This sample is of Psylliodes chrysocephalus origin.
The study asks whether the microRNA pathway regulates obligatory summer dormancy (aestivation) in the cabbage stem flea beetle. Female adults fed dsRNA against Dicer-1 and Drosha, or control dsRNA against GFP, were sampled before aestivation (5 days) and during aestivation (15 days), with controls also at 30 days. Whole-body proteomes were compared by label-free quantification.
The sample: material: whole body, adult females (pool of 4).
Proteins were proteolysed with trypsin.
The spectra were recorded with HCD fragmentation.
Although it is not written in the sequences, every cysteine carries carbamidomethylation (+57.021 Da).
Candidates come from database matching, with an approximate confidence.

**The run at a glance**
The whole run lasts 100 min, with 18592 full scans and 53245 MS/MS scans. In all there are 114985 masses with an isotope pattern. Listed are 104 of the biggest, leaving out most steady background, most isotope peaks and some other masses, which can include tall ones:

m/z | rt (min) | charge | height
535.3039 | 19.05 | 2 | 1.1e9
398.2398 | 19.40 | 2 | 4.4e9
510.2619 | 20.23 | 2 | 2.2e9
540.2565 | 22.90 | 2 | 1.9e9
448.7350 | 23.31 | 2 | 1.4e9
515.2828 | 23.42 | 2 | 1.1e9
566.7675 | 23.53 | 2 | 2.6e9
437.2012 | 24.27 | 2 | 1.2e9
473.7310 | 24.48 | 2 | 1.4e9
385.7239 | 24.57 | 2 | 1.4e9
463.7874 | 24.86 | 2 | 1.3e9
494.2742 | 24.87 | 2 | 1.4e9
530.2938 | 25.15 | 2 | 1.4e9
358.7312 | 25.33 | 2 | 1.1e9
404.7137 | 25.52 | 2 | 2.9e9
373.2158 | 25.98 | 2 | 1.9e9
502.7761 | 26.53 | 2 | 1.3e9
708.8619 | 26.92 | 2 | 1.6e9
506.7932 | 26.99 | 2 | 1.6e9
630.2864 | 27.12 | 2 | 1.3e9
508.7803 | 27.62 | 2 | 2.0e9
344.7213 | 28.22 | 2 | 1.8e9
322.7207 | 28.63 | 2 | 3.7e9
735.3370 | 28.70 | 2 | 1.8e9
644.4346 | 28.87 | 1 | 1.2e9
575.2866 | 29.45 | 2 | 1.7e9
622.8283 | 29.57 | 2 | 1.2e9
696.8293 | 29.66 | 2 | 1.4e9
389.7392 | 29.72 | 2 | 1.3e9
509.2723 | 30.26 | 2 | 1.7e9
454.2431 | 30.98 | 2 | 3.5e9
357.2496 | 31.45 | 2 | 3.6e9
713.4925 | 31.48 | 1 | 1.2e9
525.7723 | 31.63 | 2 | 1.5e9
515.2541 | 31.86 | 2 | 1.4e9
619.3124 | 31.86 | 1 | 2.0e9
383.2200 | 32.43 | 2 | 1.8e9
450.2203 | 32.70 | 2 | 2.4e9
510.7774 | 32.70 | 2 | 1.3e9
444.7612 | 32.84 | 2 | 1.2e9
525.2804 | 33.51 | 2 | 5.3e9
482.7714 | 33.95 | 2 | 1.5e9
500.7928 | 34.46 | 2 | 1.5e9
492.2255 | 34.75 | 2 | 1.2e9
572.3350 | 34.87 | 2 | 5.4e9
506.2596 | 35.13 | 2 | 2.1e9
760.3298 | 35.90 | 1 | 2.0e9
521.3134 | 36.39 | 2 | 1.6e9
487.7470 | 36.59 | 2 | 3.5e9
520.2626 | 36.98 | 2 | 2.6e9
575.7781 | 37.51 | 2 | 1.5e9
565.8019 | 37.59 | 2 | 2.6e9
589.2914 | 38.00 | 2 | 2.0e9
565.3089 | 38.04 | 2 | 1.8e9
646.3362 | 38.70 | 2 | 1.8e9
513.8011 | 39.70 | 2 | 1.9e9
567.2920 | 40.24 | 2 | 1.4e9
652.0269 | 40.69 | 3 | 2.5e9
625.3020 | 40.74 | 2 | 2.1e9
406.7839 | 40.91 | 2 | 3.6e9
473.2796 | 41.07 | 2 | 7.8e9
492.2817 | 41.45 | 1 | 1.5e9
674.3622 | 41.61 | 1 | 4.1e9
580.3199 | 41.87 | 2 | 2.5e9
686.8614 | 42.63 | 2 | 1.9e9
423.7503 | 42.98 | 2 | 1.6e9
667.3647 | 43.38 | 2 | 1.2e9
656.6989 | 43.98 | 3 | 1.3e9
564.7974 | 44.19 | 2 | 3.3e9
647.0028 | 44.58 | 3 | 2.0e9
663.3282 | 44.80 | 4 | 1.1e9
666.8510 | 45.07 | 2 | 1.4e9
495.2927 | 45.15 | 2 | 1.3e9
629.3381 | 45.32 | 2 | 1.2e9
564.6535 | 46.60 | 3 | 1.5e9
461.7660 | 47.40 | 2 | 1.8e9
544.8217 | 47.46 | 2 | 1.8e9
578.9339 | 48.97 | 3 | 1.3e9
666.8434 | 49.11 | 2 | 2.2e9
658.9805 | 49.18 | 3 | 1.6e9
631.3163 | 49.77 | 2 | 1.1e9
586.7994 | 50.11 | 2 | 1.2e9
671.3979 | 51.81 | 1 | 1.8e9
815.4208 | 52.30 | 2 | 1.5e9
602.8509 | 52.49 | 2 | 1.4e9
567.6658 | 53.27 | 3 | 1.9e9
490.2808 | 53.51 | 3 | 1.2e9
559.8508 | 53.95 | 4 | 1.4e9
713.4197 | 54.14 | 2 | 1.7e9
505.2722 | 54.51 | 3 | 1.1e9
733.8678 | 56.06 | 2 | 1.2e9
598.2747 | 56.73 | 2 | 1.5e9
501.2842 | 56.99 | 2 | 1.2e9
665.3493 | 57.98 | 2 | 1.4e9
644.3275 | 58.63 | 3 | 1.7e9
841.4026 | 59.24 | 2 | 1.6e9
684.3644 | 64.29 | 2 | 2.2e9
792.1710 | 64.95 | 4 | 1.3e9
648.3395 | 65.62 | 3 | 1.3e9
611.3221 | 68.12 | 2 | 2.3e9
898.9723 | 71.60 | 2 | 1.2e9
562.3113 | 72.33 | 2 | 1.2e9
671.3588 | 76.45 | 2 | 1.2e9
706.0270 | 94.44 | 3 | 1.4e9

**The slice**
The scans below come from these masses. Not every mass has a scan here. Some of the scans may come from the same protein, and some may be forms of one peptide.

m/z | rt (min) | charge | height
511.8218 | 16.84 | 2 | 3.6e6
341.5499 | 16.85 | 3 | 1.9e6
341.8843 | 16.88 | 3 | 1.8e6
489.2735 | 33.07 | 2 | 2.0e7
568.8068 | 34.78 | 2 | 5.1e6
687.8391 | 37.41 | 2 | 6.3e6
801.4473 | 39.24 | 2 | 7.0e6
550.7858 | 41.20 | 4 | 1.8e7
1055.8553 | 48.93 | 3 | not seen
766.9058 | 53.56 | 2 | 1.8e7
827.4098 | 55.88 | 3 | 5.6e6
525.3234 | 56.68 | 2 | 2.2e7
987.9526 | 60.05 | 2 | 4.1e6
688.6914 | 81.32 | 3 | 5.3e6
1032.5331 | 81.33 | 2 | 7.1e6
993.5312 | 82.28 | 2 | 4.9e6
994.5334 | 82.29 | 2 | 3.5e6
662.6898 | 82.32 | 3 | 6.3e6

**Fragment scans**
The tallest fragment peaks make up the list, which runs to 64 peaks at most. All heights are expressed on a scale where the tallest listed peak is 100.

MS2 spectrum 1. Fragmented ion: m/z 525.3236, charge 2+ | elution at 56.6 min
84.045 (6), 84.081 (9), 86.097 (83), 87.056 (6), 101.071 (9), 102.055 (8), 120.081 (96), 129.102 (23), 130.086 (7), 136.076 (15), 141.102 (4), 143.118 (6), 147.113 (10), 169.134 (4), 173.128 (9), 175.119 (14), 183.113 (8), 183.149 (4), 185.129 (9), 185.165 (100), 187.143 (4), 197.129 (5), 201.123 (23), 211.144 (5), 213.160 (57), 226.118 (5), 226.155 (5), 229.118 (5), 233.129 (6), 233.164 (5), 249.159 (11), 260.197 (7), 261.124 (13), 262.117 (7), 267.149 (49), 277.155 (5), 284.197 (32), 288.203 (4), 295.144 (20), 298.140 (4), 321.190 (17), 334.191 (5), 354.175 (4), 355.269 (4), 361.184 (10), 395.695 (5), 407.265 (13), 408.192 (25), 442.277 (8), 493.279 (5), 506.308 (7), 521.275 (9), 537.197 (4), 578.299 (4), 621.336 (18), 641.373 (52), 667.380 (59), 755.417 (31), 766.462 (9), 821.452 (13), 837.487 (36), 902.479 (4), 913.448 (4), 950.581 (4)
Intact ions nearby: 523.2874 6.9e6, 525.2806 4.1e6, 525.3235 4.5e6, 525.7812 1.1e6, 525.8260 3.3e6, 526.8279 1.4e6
Identified fragments:
  185.165 a2
  120.081 immonium F
  86.097 immonium L/I
  667.380 y5
  213.160 b2
  837.487 y7
  284.197 b3
  408.192 PYF internal
  129.102 y1-18
  136.076 immonium Y
  261.124 PY internal
  407.265 y3
  147.113 y1
  84.081 immonium K-17
  185.129 LA internal
  521.275 PYFI internal
  260.197 y2
  130.086 y1-17
  233.129 PY-28 internal
  277.155 y4-17^2
  197.129 VP internal
  334.191 y5^2
  169.134 VP-28 internal
Ranked matches:
1. VLAVPYFIK (99%)
From: Neuroglian (PSYICH_LOCUS4251, A0A9P0G7T6)

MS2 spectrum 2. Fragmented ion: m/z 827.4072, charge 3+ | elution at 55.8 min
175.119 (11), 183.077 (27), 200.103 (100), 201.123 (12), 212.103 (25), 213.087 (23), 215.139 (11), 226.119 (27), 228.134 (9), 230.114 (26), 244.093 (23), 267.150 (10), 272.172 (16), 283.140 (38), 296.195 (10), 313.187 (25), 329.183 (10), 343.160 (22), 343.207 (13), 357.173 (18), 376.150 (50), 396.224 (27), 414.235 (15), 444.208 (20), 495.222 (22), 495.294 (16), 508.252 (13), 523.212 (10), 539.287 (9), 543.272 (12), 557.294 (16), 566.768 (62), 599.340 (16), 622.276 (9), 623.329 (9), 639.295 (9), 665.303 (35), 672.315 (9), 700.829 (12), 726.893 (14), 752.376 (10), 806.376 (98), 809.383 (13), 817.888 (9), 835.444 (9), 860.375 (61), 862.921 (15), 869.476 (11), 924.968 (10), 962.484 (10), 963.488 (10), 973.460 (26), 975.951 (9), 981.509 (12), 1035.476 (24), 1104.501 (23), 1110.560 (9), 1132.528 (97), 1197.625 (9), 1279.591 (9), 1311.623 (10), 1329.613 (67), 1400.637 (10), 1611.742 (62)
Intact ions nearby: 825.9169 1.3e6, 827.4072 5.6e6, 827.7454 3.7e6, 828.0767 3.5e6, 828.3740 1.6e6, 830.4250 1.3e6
Identified fragments:
  200.103 b2
  806.376 y14^2
  1329.613 y11
  1611.742 y14
  860.375 y7
  283.140 PNA internal
  665.303 y11^2
  183.077 b2-17
  396.224 b4-18
  226.119 PQ internal
  973.460 y8
  212.103 PN internal
  313.187 b3
  1104.501 y9
  244.093 QD internal
  343.160 VQD internal
  444.208 TVQD internal
  495.294 b5-18
  414.235 b4
  862.921 y15^2
  508.252 PNAPQ internal
  543.272 y4
  700.829 y12^2
  201.123 TV internal
  215.139 LT internal
  869.476 b8
  329.183 TVQ internal
  1400.637 y12
  639.295 PNAPQM internal
  672.315 y5
  228.134 VQ internal
  975.951 y17-17^2
Ranked matches:
1. AQLTVQDIPNAPQMLGMECHVK (99%)
From: Neuroglian (PSYICH_LOCUS4251, A0A9P0G7T6)

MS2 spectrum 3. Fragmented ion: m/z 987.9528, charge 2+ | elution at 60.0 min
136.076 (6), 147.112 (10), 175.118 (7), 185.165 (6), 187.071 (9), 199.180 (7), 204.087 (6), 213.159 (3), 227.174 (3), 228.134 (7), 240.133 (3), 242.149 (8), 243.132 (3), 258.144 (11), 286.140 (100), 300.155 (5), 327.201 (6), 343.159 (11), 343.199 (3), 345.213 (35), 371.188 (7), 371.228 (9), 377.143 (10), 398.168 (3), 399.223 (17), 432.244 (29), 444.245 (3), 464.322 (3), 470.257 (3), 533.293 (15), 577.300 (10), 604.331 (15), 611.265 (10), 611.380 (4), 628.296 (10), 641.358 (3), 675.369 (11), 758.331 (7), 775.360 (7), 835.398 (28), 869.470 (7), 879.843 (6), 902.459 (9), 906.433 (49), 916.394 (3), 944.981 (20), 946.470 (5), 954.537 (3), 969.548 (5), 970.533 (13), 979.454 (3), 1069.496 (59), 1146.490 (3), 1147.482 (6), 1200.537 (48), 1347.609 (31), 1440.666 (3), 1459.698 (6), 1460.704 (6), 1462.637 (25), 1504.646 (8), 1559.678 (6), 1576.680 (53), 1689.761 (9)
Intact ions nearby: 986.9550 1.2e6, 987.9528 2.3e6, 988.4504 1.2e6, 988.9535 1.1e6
Identified fragments:
  286.140 b3
  1069.496 y10
  1576.680 y14
  906.433 y9
  1200.537 y11
  345.213 y3
  1347.609 y12
  432.244 y4
  835.398 y8
  1462.637 y13
  399.223 b4
  604.331 y6
  533.293 y5
  343.159 IND internal
  258.144 a3
  675.369 y7
  147.112 y1
  611.265 b6-17
  377.143 NDF internal
  628.296 b6
  187.071 b2
  1689.761 y15
  371.228 a4
  758.331 b7-17
  775.360 b7
  228.134 IN internal
  185.165 VI-28 internal
  327.201 y3-18
  136.076 immonium Y
  213.159 VI internal
Ranked matches:
1. ADVINDFMYACAATSPTK (99%)
From: Neuroglian (PSYICH_LOCUS4251, A0A9P0G7T6)

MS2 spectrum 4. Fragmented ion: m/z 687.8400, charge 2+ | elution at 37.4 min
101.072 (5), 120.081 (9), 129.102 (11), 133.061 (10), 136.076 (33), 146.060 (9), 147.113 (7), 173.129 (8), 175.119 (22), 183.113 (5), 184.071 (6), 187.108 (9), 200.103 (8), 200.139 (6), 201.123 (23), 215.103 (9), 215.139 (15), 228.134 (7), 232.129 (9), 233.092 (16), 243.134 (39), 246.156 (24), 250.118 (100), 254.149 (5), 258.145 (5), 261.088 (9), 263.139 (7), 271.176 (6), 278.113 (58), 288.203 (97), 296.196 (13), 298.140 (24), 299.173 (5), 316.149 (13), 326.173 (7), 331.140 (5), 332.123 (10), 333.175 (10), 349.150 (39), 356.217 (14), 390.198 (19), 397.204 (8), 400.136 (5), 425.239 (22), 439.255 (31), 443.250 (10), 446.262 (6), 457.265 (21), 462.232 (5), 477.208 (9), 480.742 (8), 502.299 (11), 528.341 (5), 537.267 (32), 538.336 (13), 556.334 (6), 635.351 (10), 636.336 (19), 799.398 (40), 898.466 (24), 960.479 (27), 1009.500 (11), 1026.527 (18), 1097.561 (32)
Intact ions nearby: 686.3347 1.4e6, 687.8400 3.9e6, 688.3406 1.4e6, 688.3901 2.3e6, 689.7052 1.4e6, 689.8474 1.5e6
Identified fragments:
  250.118 a2
  278.113 b2
  799.398 y6
  349.150 b3
  136.076 immonium Y
  537.267 y4
  1097.561 y9
  898.466 y7
  390.198 y3
  636.336 y5
  1026.527 y8
  129.102 y1-18
  1009.500 y8-17
  332.123 b3-17
  120.081 immonium F
  477.208 b4
  261.088 b2-17
  200.103 AQ internal
  147.113 y1
  263.139 VY internal
  228.134 QV internal
  200.139 QV-28 internal
  462.232 YAQV internal
  331.140 b3-18
  101.072 immonium Q
  299.173 AQV internal
  258.145 y2-18
Ranked matches:
1. NYAQVYVFNEK (99%)
From: Neuroglian (PSYICH_LOCUS4251, A0A9P0G7T6)

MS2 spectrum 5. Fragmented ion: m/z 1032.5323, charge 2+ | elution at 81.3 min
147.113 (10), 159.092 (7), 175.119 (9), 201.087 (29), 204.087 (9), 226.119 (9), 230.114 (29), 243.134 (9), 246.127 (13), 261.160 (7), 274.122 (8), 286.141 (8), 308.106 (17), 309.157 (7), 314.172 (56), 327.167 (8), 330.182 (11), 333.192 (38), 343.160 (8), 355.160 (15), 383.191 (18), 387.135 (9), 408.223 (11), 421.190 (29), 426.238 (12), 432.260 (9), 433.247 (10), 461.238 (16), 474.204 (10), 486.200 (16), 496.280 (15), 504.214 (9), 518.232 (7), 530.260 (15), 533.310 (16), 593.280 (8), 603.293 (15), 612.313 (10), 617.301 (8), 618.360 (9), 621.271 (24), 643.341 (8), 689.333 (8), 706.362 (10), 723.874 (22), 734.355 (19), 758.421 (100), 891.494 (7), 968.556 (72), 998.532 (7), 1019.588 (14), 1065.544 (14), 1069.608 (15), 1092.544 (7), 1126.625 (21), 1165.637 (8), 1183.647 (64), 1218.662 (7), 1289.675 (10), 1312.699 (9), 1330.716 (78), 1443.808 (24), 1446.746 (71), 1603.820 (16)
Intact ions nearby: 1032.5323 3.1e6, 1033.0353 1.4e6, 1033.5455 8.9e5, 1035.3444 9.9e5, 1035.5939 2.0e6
Identified fragments:
  758.421 y6
  1330.716 y12
  968.556 y8
  1183.647 y11
  314.172 b3
  333.192 y2
  421.190 LFC internal
  201.087 b2
  230.114 QT internal
  1443.808 y13
  621.271 b5
  1126.625 y10
  734.355 b6
  308.106 FC internal
  461.238 b4
  1603.820 y14
  533.310 y4
  1069.608 y9
  246.127 CI-28 internal
  426.238 PQTV internal
  612.313 PQTVW internal
  147.113 y1
  433.247 a4
  706.362 a6
  432.260 y3
  1312.699 y12-18
  243.134 EL internal
  226.119 PQ internal
  327.167 PQT internal
  1165.637 y11-18
  274.122 CI internal
  593.280 a5
  261.160 LF internal
  309.157 PQT-18 internal
  159.092 immonium W
Ranked matches:
1. AELFCIFGGTPLPQTVWK (99%)
From: Neuroglian (PSYICH_LOCUS4251, A0A9P0G7T6)

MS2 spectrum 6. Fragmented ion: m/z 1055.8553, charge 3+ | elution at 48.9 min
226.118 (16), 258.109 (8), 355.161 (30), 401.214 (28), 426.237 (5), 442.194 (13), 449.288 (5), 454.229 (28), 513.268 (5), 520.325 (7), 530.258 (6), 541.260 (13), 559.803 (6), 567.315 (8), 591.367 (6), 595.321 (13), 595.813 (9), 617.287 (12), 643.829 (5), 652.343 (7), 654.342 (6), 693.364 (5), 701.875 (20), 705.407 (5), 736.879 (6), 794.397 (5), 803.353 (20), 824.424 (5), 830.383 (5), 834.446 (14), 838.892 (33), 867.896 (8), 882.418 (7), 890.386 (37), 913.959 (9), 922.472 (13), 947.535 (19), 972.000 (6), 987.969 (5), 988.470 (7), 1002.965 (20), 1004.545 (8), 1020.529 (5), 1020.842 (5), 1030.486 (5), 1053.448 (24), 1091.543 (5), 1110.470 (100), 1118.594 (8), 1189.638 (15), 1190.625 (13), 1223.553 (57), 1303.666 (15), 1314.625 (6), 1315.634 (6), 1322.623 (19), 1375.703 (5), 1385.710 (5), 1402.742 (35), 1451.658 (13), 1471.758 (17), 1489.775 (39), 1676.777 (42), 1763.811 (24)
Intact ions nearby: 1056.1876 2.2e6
Identified fragments:
  1110.470 y10
  1223.553 y11
  1676.777 y15
  1489.775 b15
  890.386 y8
  1402.742 b14
  838.892 y15^2
  355.161 PQE internal
  454.229 PQEV internal
  401.214 y3
  1053.448 y9
  1763.811 y16
  803.353 y7
  701.875 b14^2
  1322.623 y12
  947.535 b9
  1471.758 b15-18
  226.118 PQ internal
  1303.666 b13
  1189.638 b12
  834.446 b8
  1451.658 y13
  595.321 b12^2
  442.194 SPQE internal
  922.472 b18^2
  617.287 y5
  913.959 b18-17^2
  1004.545 b10
  258.109 QE internal
  1118.594 b11
  567.315 PQEVI internal
  652.343 b13^2
  520.325 b5
  882.418 y16^2
  559.803 b11^2
  736.879 b15-17^2
  530.258 y4
  1314.625 y25-18^2
  591.367 b6
  972.000 b19^2
  693.364 b14-17^2
  830.383 y15-17^2
  705.407 b7
  643.829 b13-17^2
  1385.710 b14-17
  449.288 b4
Ranked matches:
1. IVVHAANELGNANVSPQEVIGYSGESEPER (99%)
From: Neuroglian (PSYICH_LOCUS4251, A0A9P0G7T6)

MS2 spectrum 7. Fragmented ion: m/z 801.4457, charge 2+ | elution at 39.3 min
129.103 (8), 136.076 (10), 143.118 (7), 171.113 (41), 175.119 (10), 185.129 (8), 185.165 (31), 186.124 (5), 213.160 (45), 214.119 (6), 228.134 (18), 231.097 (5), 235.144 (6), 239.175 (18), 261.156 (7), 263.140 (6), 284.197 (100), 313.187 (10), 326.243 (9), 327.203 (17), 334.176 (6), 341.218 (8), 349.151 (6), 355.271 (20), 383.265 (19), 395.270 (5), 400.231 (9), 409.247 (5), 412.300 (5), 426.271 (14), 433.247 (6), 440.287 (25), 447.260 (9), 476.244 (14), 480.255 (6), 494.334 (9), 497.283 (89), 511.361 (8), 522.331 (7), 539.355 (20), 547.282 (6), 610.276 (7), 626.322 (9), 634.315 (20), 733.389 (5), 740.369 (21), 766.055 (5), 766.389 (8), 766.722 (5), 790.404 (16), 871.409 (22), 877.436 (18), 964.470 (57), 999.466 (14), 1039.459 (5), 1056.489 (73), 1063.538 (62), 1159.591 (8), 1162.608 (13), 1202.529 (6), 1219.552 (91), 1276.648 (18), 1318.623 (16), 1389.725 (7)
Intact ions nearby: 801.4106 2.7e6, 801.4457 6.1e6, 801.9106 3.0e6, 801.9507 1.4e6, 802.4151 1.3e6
Identified fragments:
  1063.538 y11
  964.470 y10
  213.160 b2
  185.165 a2
  440.287 b4
  539.355 b5
  634.315 y6
  1276.648 y13
  877.436 y9
  327.203 LNV internal
  790.404 y8
  426.271 LNVV internal
  476.244 y4
  1162.608 y12
  313.187 NVV internal
  326.243 b3
  341.218 LLN internal
  129.103 y1-18
  511.361 a5
  261.156 y2
  1389.725 y14
  522.331 b5-17
  547.282 y5
  733.389 y7
Ranked matches:
1. VLLNVVSSGVSASQNK (99%)
From: Neuroglian (PSYICH_LOCUS4251, A0A9P0G7T6)
Probably mixed in: VALVYGQMNEPPGAR [z=2] - b2 171.113, y1 175.119, b3 284.197, b4 383.265, y4 400.231, y5 497.283, y6 626.322, y7 740.369, y8 871.409, y9 999.466, y10 1056.489, y11 1219.552, y12 1318.623

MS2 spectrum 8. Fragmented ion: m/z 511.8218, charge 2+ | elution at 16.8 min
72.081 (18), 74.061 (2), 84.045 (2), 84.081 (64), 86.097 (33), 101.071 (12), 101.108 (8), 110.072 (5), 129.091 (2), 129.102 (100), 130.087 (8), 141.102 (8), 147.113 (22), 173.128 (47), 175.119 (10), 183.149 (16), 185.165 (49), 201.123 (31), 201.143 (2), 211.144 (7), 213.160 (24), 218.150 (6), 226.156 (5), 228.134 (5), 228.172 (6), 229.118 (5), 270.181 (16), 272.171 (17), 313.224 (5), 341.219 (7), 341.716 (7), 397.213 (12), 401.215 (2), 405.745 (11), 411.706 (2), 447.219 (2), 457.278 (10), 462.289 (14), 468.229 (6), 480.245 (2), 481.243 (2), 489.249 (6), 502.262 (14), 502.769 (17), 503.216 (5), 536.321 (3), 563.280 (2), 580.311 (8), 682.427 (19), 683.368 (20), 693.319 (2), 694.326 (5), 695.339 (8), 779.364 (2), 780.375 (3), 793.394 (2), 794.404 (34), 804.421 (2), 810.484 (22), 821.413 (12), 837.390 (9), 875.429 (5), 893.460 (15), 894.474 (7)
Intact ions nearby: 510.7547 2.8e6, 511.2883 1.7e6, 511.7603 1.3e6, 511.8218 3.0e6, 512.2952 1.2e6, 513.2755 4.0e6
Identified fragments:
  129.102 y1-18
  84.081 immonium K-17
  185.165 a2
  86.097 immonium L/I
  213.160 b2
  810.484 y8
  147.113 y1
  682.427 y6
  72.081 immonium V
  270.181 b3
  462.289 y9^2
  405.745 y8^2
  457.278 y4
  130.087 y1-17
  101.108 immonium K
  341.716 y6^2
  341.219 b4
  313.224 a4
  536.321 PKPNV internal
Ranked matches:
1. VLGAPKPNVK (98%)
From: Neuroglian (PSYICH_LOCUS4251, A0A9P0G7T6)
Probably mixed in: KVVDFNTAK [z=2] - y2 218.150, b2 228.172, y5 580.311, y6 695.339, y7 794.404, b7 804.421

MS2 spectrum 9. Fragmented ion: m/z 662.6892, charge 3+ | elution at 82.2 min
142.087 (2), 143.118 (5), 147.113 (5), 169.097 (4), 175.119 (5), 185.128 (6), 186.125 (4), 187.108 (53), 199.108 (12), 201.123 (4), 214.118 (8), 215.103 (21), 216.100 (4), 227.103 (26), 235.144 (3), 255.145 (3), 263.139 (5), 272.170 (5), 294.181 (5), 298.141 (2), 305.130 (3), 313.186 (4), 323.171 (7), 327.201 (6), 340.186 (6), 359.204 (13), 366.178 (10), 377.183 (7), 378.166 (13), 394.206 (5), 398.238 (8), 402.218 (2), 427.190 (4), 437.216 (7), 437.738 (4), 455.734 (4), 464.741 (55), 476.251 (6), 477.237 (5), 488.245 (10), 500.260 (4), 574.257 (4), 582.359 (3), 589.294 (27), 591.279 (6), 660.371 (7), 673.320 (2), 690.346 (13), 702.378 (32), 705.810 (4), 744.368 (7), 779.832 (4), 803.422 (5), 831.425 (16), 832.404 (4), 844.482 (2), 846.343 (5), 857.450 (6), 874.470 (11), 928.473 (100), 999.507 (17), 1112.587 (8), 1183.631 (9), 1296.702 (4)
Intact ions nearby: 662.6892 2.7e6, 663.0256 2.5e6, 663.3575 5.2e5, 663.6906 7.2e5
Identified fragments:
  928.473 y8
  464.741 y8^2
  187.108 a2
  702.378 y6
  589.294 y5
  227.103 PE internal
  215.103 b2
  999.507 y9
  831.425 y7
  378.166 b3
  690.346 b6
  359.204 y3
  199.108 PE-28 internal
  874.470 b8
  488.245 y4
  1183.631 y11
  398.238 NVLA internal
  214.118 VN internal
  1112.587 y10
  377.183 YVN internal
  591.279 b5
  327.201 NVL internal
  476.251 VYVN internal
  185.128 LA internal
  340.186 PEI internal
  263.139 VY internal
  272.170 y2
  477.237 b4
  803.422 b7
  175.119 y1
  500.260 y9^2
  169.097 AP internal
  455.734 y8-18^2
  186.125 VN-28 internal
  313.186 VNV internal
  574.257 b5-17
  255.145 y2-17
  235.144 VY-28 internal
  673.320 b6-17
  298.141 APE internal
Ranked matches:
1. DVYVNVLALAPEITESPR (99%)
From: Neuroglian (PSYICH_LOCUS4251, A0A9P0G7T6)

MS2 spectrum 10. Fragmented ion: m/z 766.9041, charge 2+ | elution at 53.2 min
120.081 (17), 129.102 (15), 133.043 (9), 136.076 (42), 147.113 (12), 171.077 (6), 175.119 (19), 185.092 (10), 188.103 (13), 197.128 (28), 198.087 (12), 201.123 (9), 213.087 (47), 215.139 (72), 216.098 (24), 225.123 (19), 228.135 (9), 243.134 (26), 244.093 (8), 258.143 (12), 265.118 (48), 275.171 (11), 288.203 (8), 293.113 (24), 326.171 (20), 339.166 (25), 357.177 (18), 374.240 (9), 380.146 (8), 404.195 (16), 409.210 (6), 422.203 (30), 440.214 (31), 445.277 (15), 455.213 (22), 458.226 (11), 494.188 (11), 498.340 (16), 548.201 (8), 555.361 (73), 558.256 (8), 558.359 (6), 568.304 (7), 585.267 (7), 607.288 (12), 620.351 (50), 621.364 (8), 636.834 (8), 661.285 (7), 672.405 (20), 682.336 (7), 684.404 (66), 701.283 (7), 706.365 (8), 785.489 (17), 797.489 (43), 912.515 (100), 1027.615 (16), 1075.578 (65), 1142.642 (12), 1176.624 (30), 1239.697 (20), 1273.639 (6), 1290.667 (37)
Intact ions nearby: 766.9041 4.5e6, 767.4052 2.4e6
Identified fragments:
  912.515 y8
  555.361 y5
  215.139 a2
  684.404 y6
  1075.578 y9
  265.118 TY internal
  797.489 y7
  136.076 immonium Y
  1290.667 y11
  440.214 b4-18
  1176.624 y10
  243.134 b2
  339.166 b3-18
  216.098 NT internal
  225.123 b2-18
  175.119 y1
  357.177 b3
  498.340 y4
  188.103 NT-28 internal
  198.087 NT-18 internal
  458.226 b4
  494.188 NTYD internal
  228.135 IN internal
  288.203 y2
  636.834 y11-18^2
  380.146 TYD internal
  1273.639 y11-17
Ranked matches:
1. EINTYDIEGPIIR (99%)
From: Neuroglian (PSYICH_LOCUS4251, A0A9P0G7T6)
Probably mixed in: YEPDIEINIAVQK [z=2] - y1 147.113, y2 275.171, b2 293.113, y3 374.240, y4 445.277, y5 558.359, y6 672.405, y7 785.489, y9 1027.615, y10 1142.642, y11 1239.697

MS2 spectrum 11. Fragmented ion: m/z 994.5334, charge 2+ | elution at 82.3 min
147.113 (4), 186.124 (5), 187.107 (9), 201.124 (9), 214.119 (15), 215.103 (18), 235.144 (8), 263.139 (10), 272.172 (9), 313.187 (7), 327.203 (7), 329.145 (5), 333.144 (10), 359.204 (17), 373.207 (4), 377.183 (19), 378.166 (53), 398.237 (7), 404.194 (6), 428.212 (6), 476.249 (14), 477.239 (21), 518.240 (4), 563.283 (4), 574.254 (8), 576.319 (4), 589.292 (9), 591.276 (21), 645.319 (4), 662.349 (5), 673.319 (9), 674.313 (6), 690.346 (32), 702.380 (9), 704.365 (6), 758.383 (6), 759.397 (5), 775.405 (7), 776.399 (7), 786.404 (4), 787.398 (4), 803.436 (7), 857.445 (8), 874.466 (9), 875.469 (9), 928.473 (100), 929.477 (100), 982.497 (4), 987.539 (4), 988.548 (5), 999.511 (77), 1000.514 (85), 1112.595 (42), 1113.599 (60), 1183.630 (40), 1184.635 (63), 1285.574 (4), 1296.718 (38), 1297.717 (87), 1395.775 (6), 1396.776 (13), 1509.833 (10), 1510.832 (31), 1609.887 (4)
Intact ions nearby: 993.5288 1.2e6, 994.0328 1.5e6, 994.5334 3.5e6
Identified fragments:
  928.473 y8
  929.477 y8 13C
  1297.717 y12 13C
  1000.514 y9 13C
  999.511 y9
  1184.635 y11 13C
  1113.599 y10 13C
  378.166 b3
  1112.595 y10
  1183.630 y11
  1296.718 y12
  690.346 b6
  1510.832 y14 13C
  591.276 b5
  477.239 b4
  377.183 YVN internal
  215.103 b2
  359.204 y3
  214.119 VN internal
  476.249 VYVN internal
  1396.776 y13 13C
  263.139 VY internal
  1509.833 y14
  589.292 y5
  875.469 b8 13C
  874.466 b8
  673.319 b6-17
  702.380 y6
  187.107 a2
  272.172 y2
  857.445 b8-17
  574.254 b5-17
  235.144 VY-28 internal
  313.187 VNV internal
  803.436 b7
  327.203 NVL internal
  398.237 NVLA internal
  1395.775 y13
  662.349 a6
  186.124 VN-28 internal
  786.404 b7-17
  563.283 a5
Ranked matches:
1. DVYVNVLALAPEITESPR isolated at M+2 (99%)
From: Neuroglian (PSYICH_LOCUS4251, A0A9P0G7T6)

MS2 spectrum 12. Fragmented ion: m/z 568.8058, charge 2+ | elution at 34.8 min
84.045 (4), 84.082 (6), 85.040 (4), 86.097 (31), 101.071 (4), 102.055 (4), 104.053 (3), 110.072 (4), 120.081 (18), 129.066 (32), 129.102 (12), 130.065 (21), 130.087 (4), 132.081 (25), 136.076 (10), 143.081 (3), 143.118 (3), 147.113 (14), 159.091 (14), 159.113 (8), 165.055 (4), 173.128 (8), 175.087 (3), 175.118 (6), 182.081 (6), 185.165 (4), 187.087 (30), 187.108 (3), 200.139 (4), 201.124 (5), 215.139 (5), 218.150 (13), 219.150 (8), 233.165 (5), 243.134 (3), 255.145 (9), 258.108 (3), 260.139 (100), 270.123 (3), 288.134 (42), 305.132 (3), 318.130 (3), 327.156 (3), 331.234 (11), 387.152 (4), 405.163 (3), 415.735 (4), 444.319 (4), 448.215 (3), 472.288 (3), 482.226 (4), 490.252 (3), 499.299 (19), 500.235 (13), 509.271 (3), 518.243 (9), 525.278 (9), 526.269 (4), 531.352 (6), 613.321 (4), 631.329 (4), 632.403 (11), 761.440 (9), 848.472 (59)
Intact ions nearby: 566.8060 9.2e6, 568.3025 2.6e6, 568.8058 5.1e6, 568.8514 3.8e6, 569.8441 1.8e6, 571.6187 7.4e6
Identified fragments:
  260.139 a2
  848.472 y8
  288.134 b2
  86.097 immonium L/I
  159.091 immonium W
  147.113 y1
  218.150 y2
  129.102 y1-18
  632.403 y6
  331.234 y3
  761.440 y7
  84.082 immonium K-17
  531.352 y5
  201.124 y2-17
  130.087 y1-17
  84.045 immonium E-18
  200.139 y2-18
  102.055 immonium E
  415.735 y8-18^2
  444.319 y4
  405.163 SETS internal
  509.271 y9-17^2
  318.130 SET internal
  270.123 b2-18
Ranked matches:
1. TWSETSLIAK isolated at M+1 (99%)
From: Neuroglian (PSYICH_LOCUS4251, A0A9P0G7T6)

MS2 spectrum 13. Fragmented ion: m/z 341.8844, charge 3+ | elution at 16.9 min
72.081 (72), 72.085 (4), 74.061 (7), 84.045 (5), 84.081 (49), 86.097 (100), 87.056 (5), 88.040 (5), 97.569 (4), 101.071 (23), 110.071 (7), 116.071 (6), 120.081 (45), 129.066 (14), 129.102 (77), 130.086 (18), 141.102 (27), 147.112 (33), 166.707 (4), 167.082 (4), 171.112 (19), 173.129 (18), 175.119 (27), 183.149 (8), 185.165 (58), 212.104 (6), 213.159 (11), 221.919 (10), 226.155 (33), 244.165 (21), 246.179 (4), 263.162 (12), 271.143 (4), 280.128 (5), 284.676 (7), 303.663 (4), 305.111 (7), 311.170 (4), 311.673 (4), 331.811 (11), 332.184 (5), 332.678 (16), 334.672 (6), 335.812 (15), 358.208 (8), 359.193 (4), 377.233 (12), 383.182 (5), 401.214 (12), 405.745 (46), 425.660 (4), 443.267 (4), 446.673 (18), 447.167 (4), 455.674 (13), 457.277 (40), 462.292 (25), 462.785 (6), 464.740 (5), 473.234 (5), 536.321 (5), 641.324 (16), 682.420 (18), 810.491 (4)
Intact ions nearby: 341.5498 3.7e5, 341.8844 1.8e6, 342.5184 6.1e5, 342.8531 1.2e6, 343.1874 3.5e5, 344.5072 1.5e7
Identified fragments:
  86.097 immonium L/I
  129.102 y1-18
  72.081 immonium V
  185.165 a2
  84.081 immonium K-17
  405.745 y8^2
  457.277 y4
  226.155 PK internal
  147.112 y1
  462.292 y9^2
  101.071 GA-28 internal
  171.112 LG internal
  682.420 y6
  130.086 y1-17
  129.066 GA internal
  377.233 y7^2
  213.159 b2
  74.061 y1^2
  284.676 y5-17^2
  212.104 PN internal
  536.321 PKPNV internal
  87.056 immonium N
  246.179 y2
  810.491 y8
  311.170 PNV internal
Ranked matches:
1. VLGAPKPNVK isolated at M+1 (99%)
From: Neuroglian (PSYICH_LOCUS4251, A0A9P0G7T6)

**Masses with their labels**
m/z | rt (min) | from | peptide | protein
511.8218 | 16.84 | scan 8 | VLGAPKPNVK | Neuroglian (A0A9P0G7T6)
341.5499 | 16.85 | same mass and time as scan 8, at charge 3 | VLGAPKPNVK | Neuroglian (A0A9P0G7T6)
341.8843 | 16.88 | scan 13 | VLGAPKPNVK isolated at M+1 | Neuroglian (A0A9P0G7T6)
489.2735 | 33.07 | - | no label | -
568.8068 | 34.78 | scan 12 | TWSETSLIAK isolated at M+1 | Neuroglian (A0A9P0G7T6)
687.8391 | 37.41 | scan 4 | NYAQVYVFNEK | Neuroglian (A0A9P0G7T6)
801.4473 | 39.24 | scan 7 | VLLNVVSSGVSASQNK | Neuroglian (A0A9P0G7T6)
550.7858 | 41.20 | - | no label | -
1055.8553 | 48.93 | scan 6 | IVVHAANELGNANVSPQEVIGYSGESEPER | Neuroglian (A0A9P0G7T6)
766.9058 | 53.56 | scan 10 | EINTYDIEGPIIR | Neuroglian (A0A9P0G7T6)
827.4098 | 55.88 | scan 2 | AQLTVQDIPNAPQMLGMECHVK | Neuroglian (A0A9P0G7T6)
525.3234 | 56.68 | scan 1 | VLAVPYFIK | Neuroglian (A0A9P0G7T6)
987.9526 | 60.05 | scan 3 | ADVINDFMYACAATSPTK | Neuroglian (A0A9P0G7T6)
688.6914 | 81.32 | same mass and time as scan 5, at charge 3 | AELFCIFGGTPLPQTVWK | Neuroglian (A0A9P0G7T6)
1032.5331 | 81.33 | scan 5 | AELFCIFGGTPLPQTVWK | Neuroglian (A0A9P0G7T6)
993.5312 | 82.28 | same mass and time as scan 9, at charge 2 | DVYVNVLALAPEITESPR | Neuroglian (A0A9P0G7T6)
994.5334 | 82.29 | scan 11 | DVYVNVLALAPEITESPR isolated at M+2 | Neuroglian (A0A9P0G7T6)
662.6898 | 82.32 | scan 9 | DVYVNVLALAPEITESPR | Neuroglian (A0A9P0G7T6)

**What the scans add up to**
- Scans 1, 2, 3, 4, 5, 6, 7, 8, 9, 10, 11, 12 and 13: 11 peptides of Neuroglian (PSYICH_LOCUS4251, A0A9P0G7T6). These scans cover residues 198-215, 224-239, 260-277, 331-339, 418-435, 451-460, 603-624, 783-812, 851-860, 882-892 and 1106-1118 of its 1248 residues.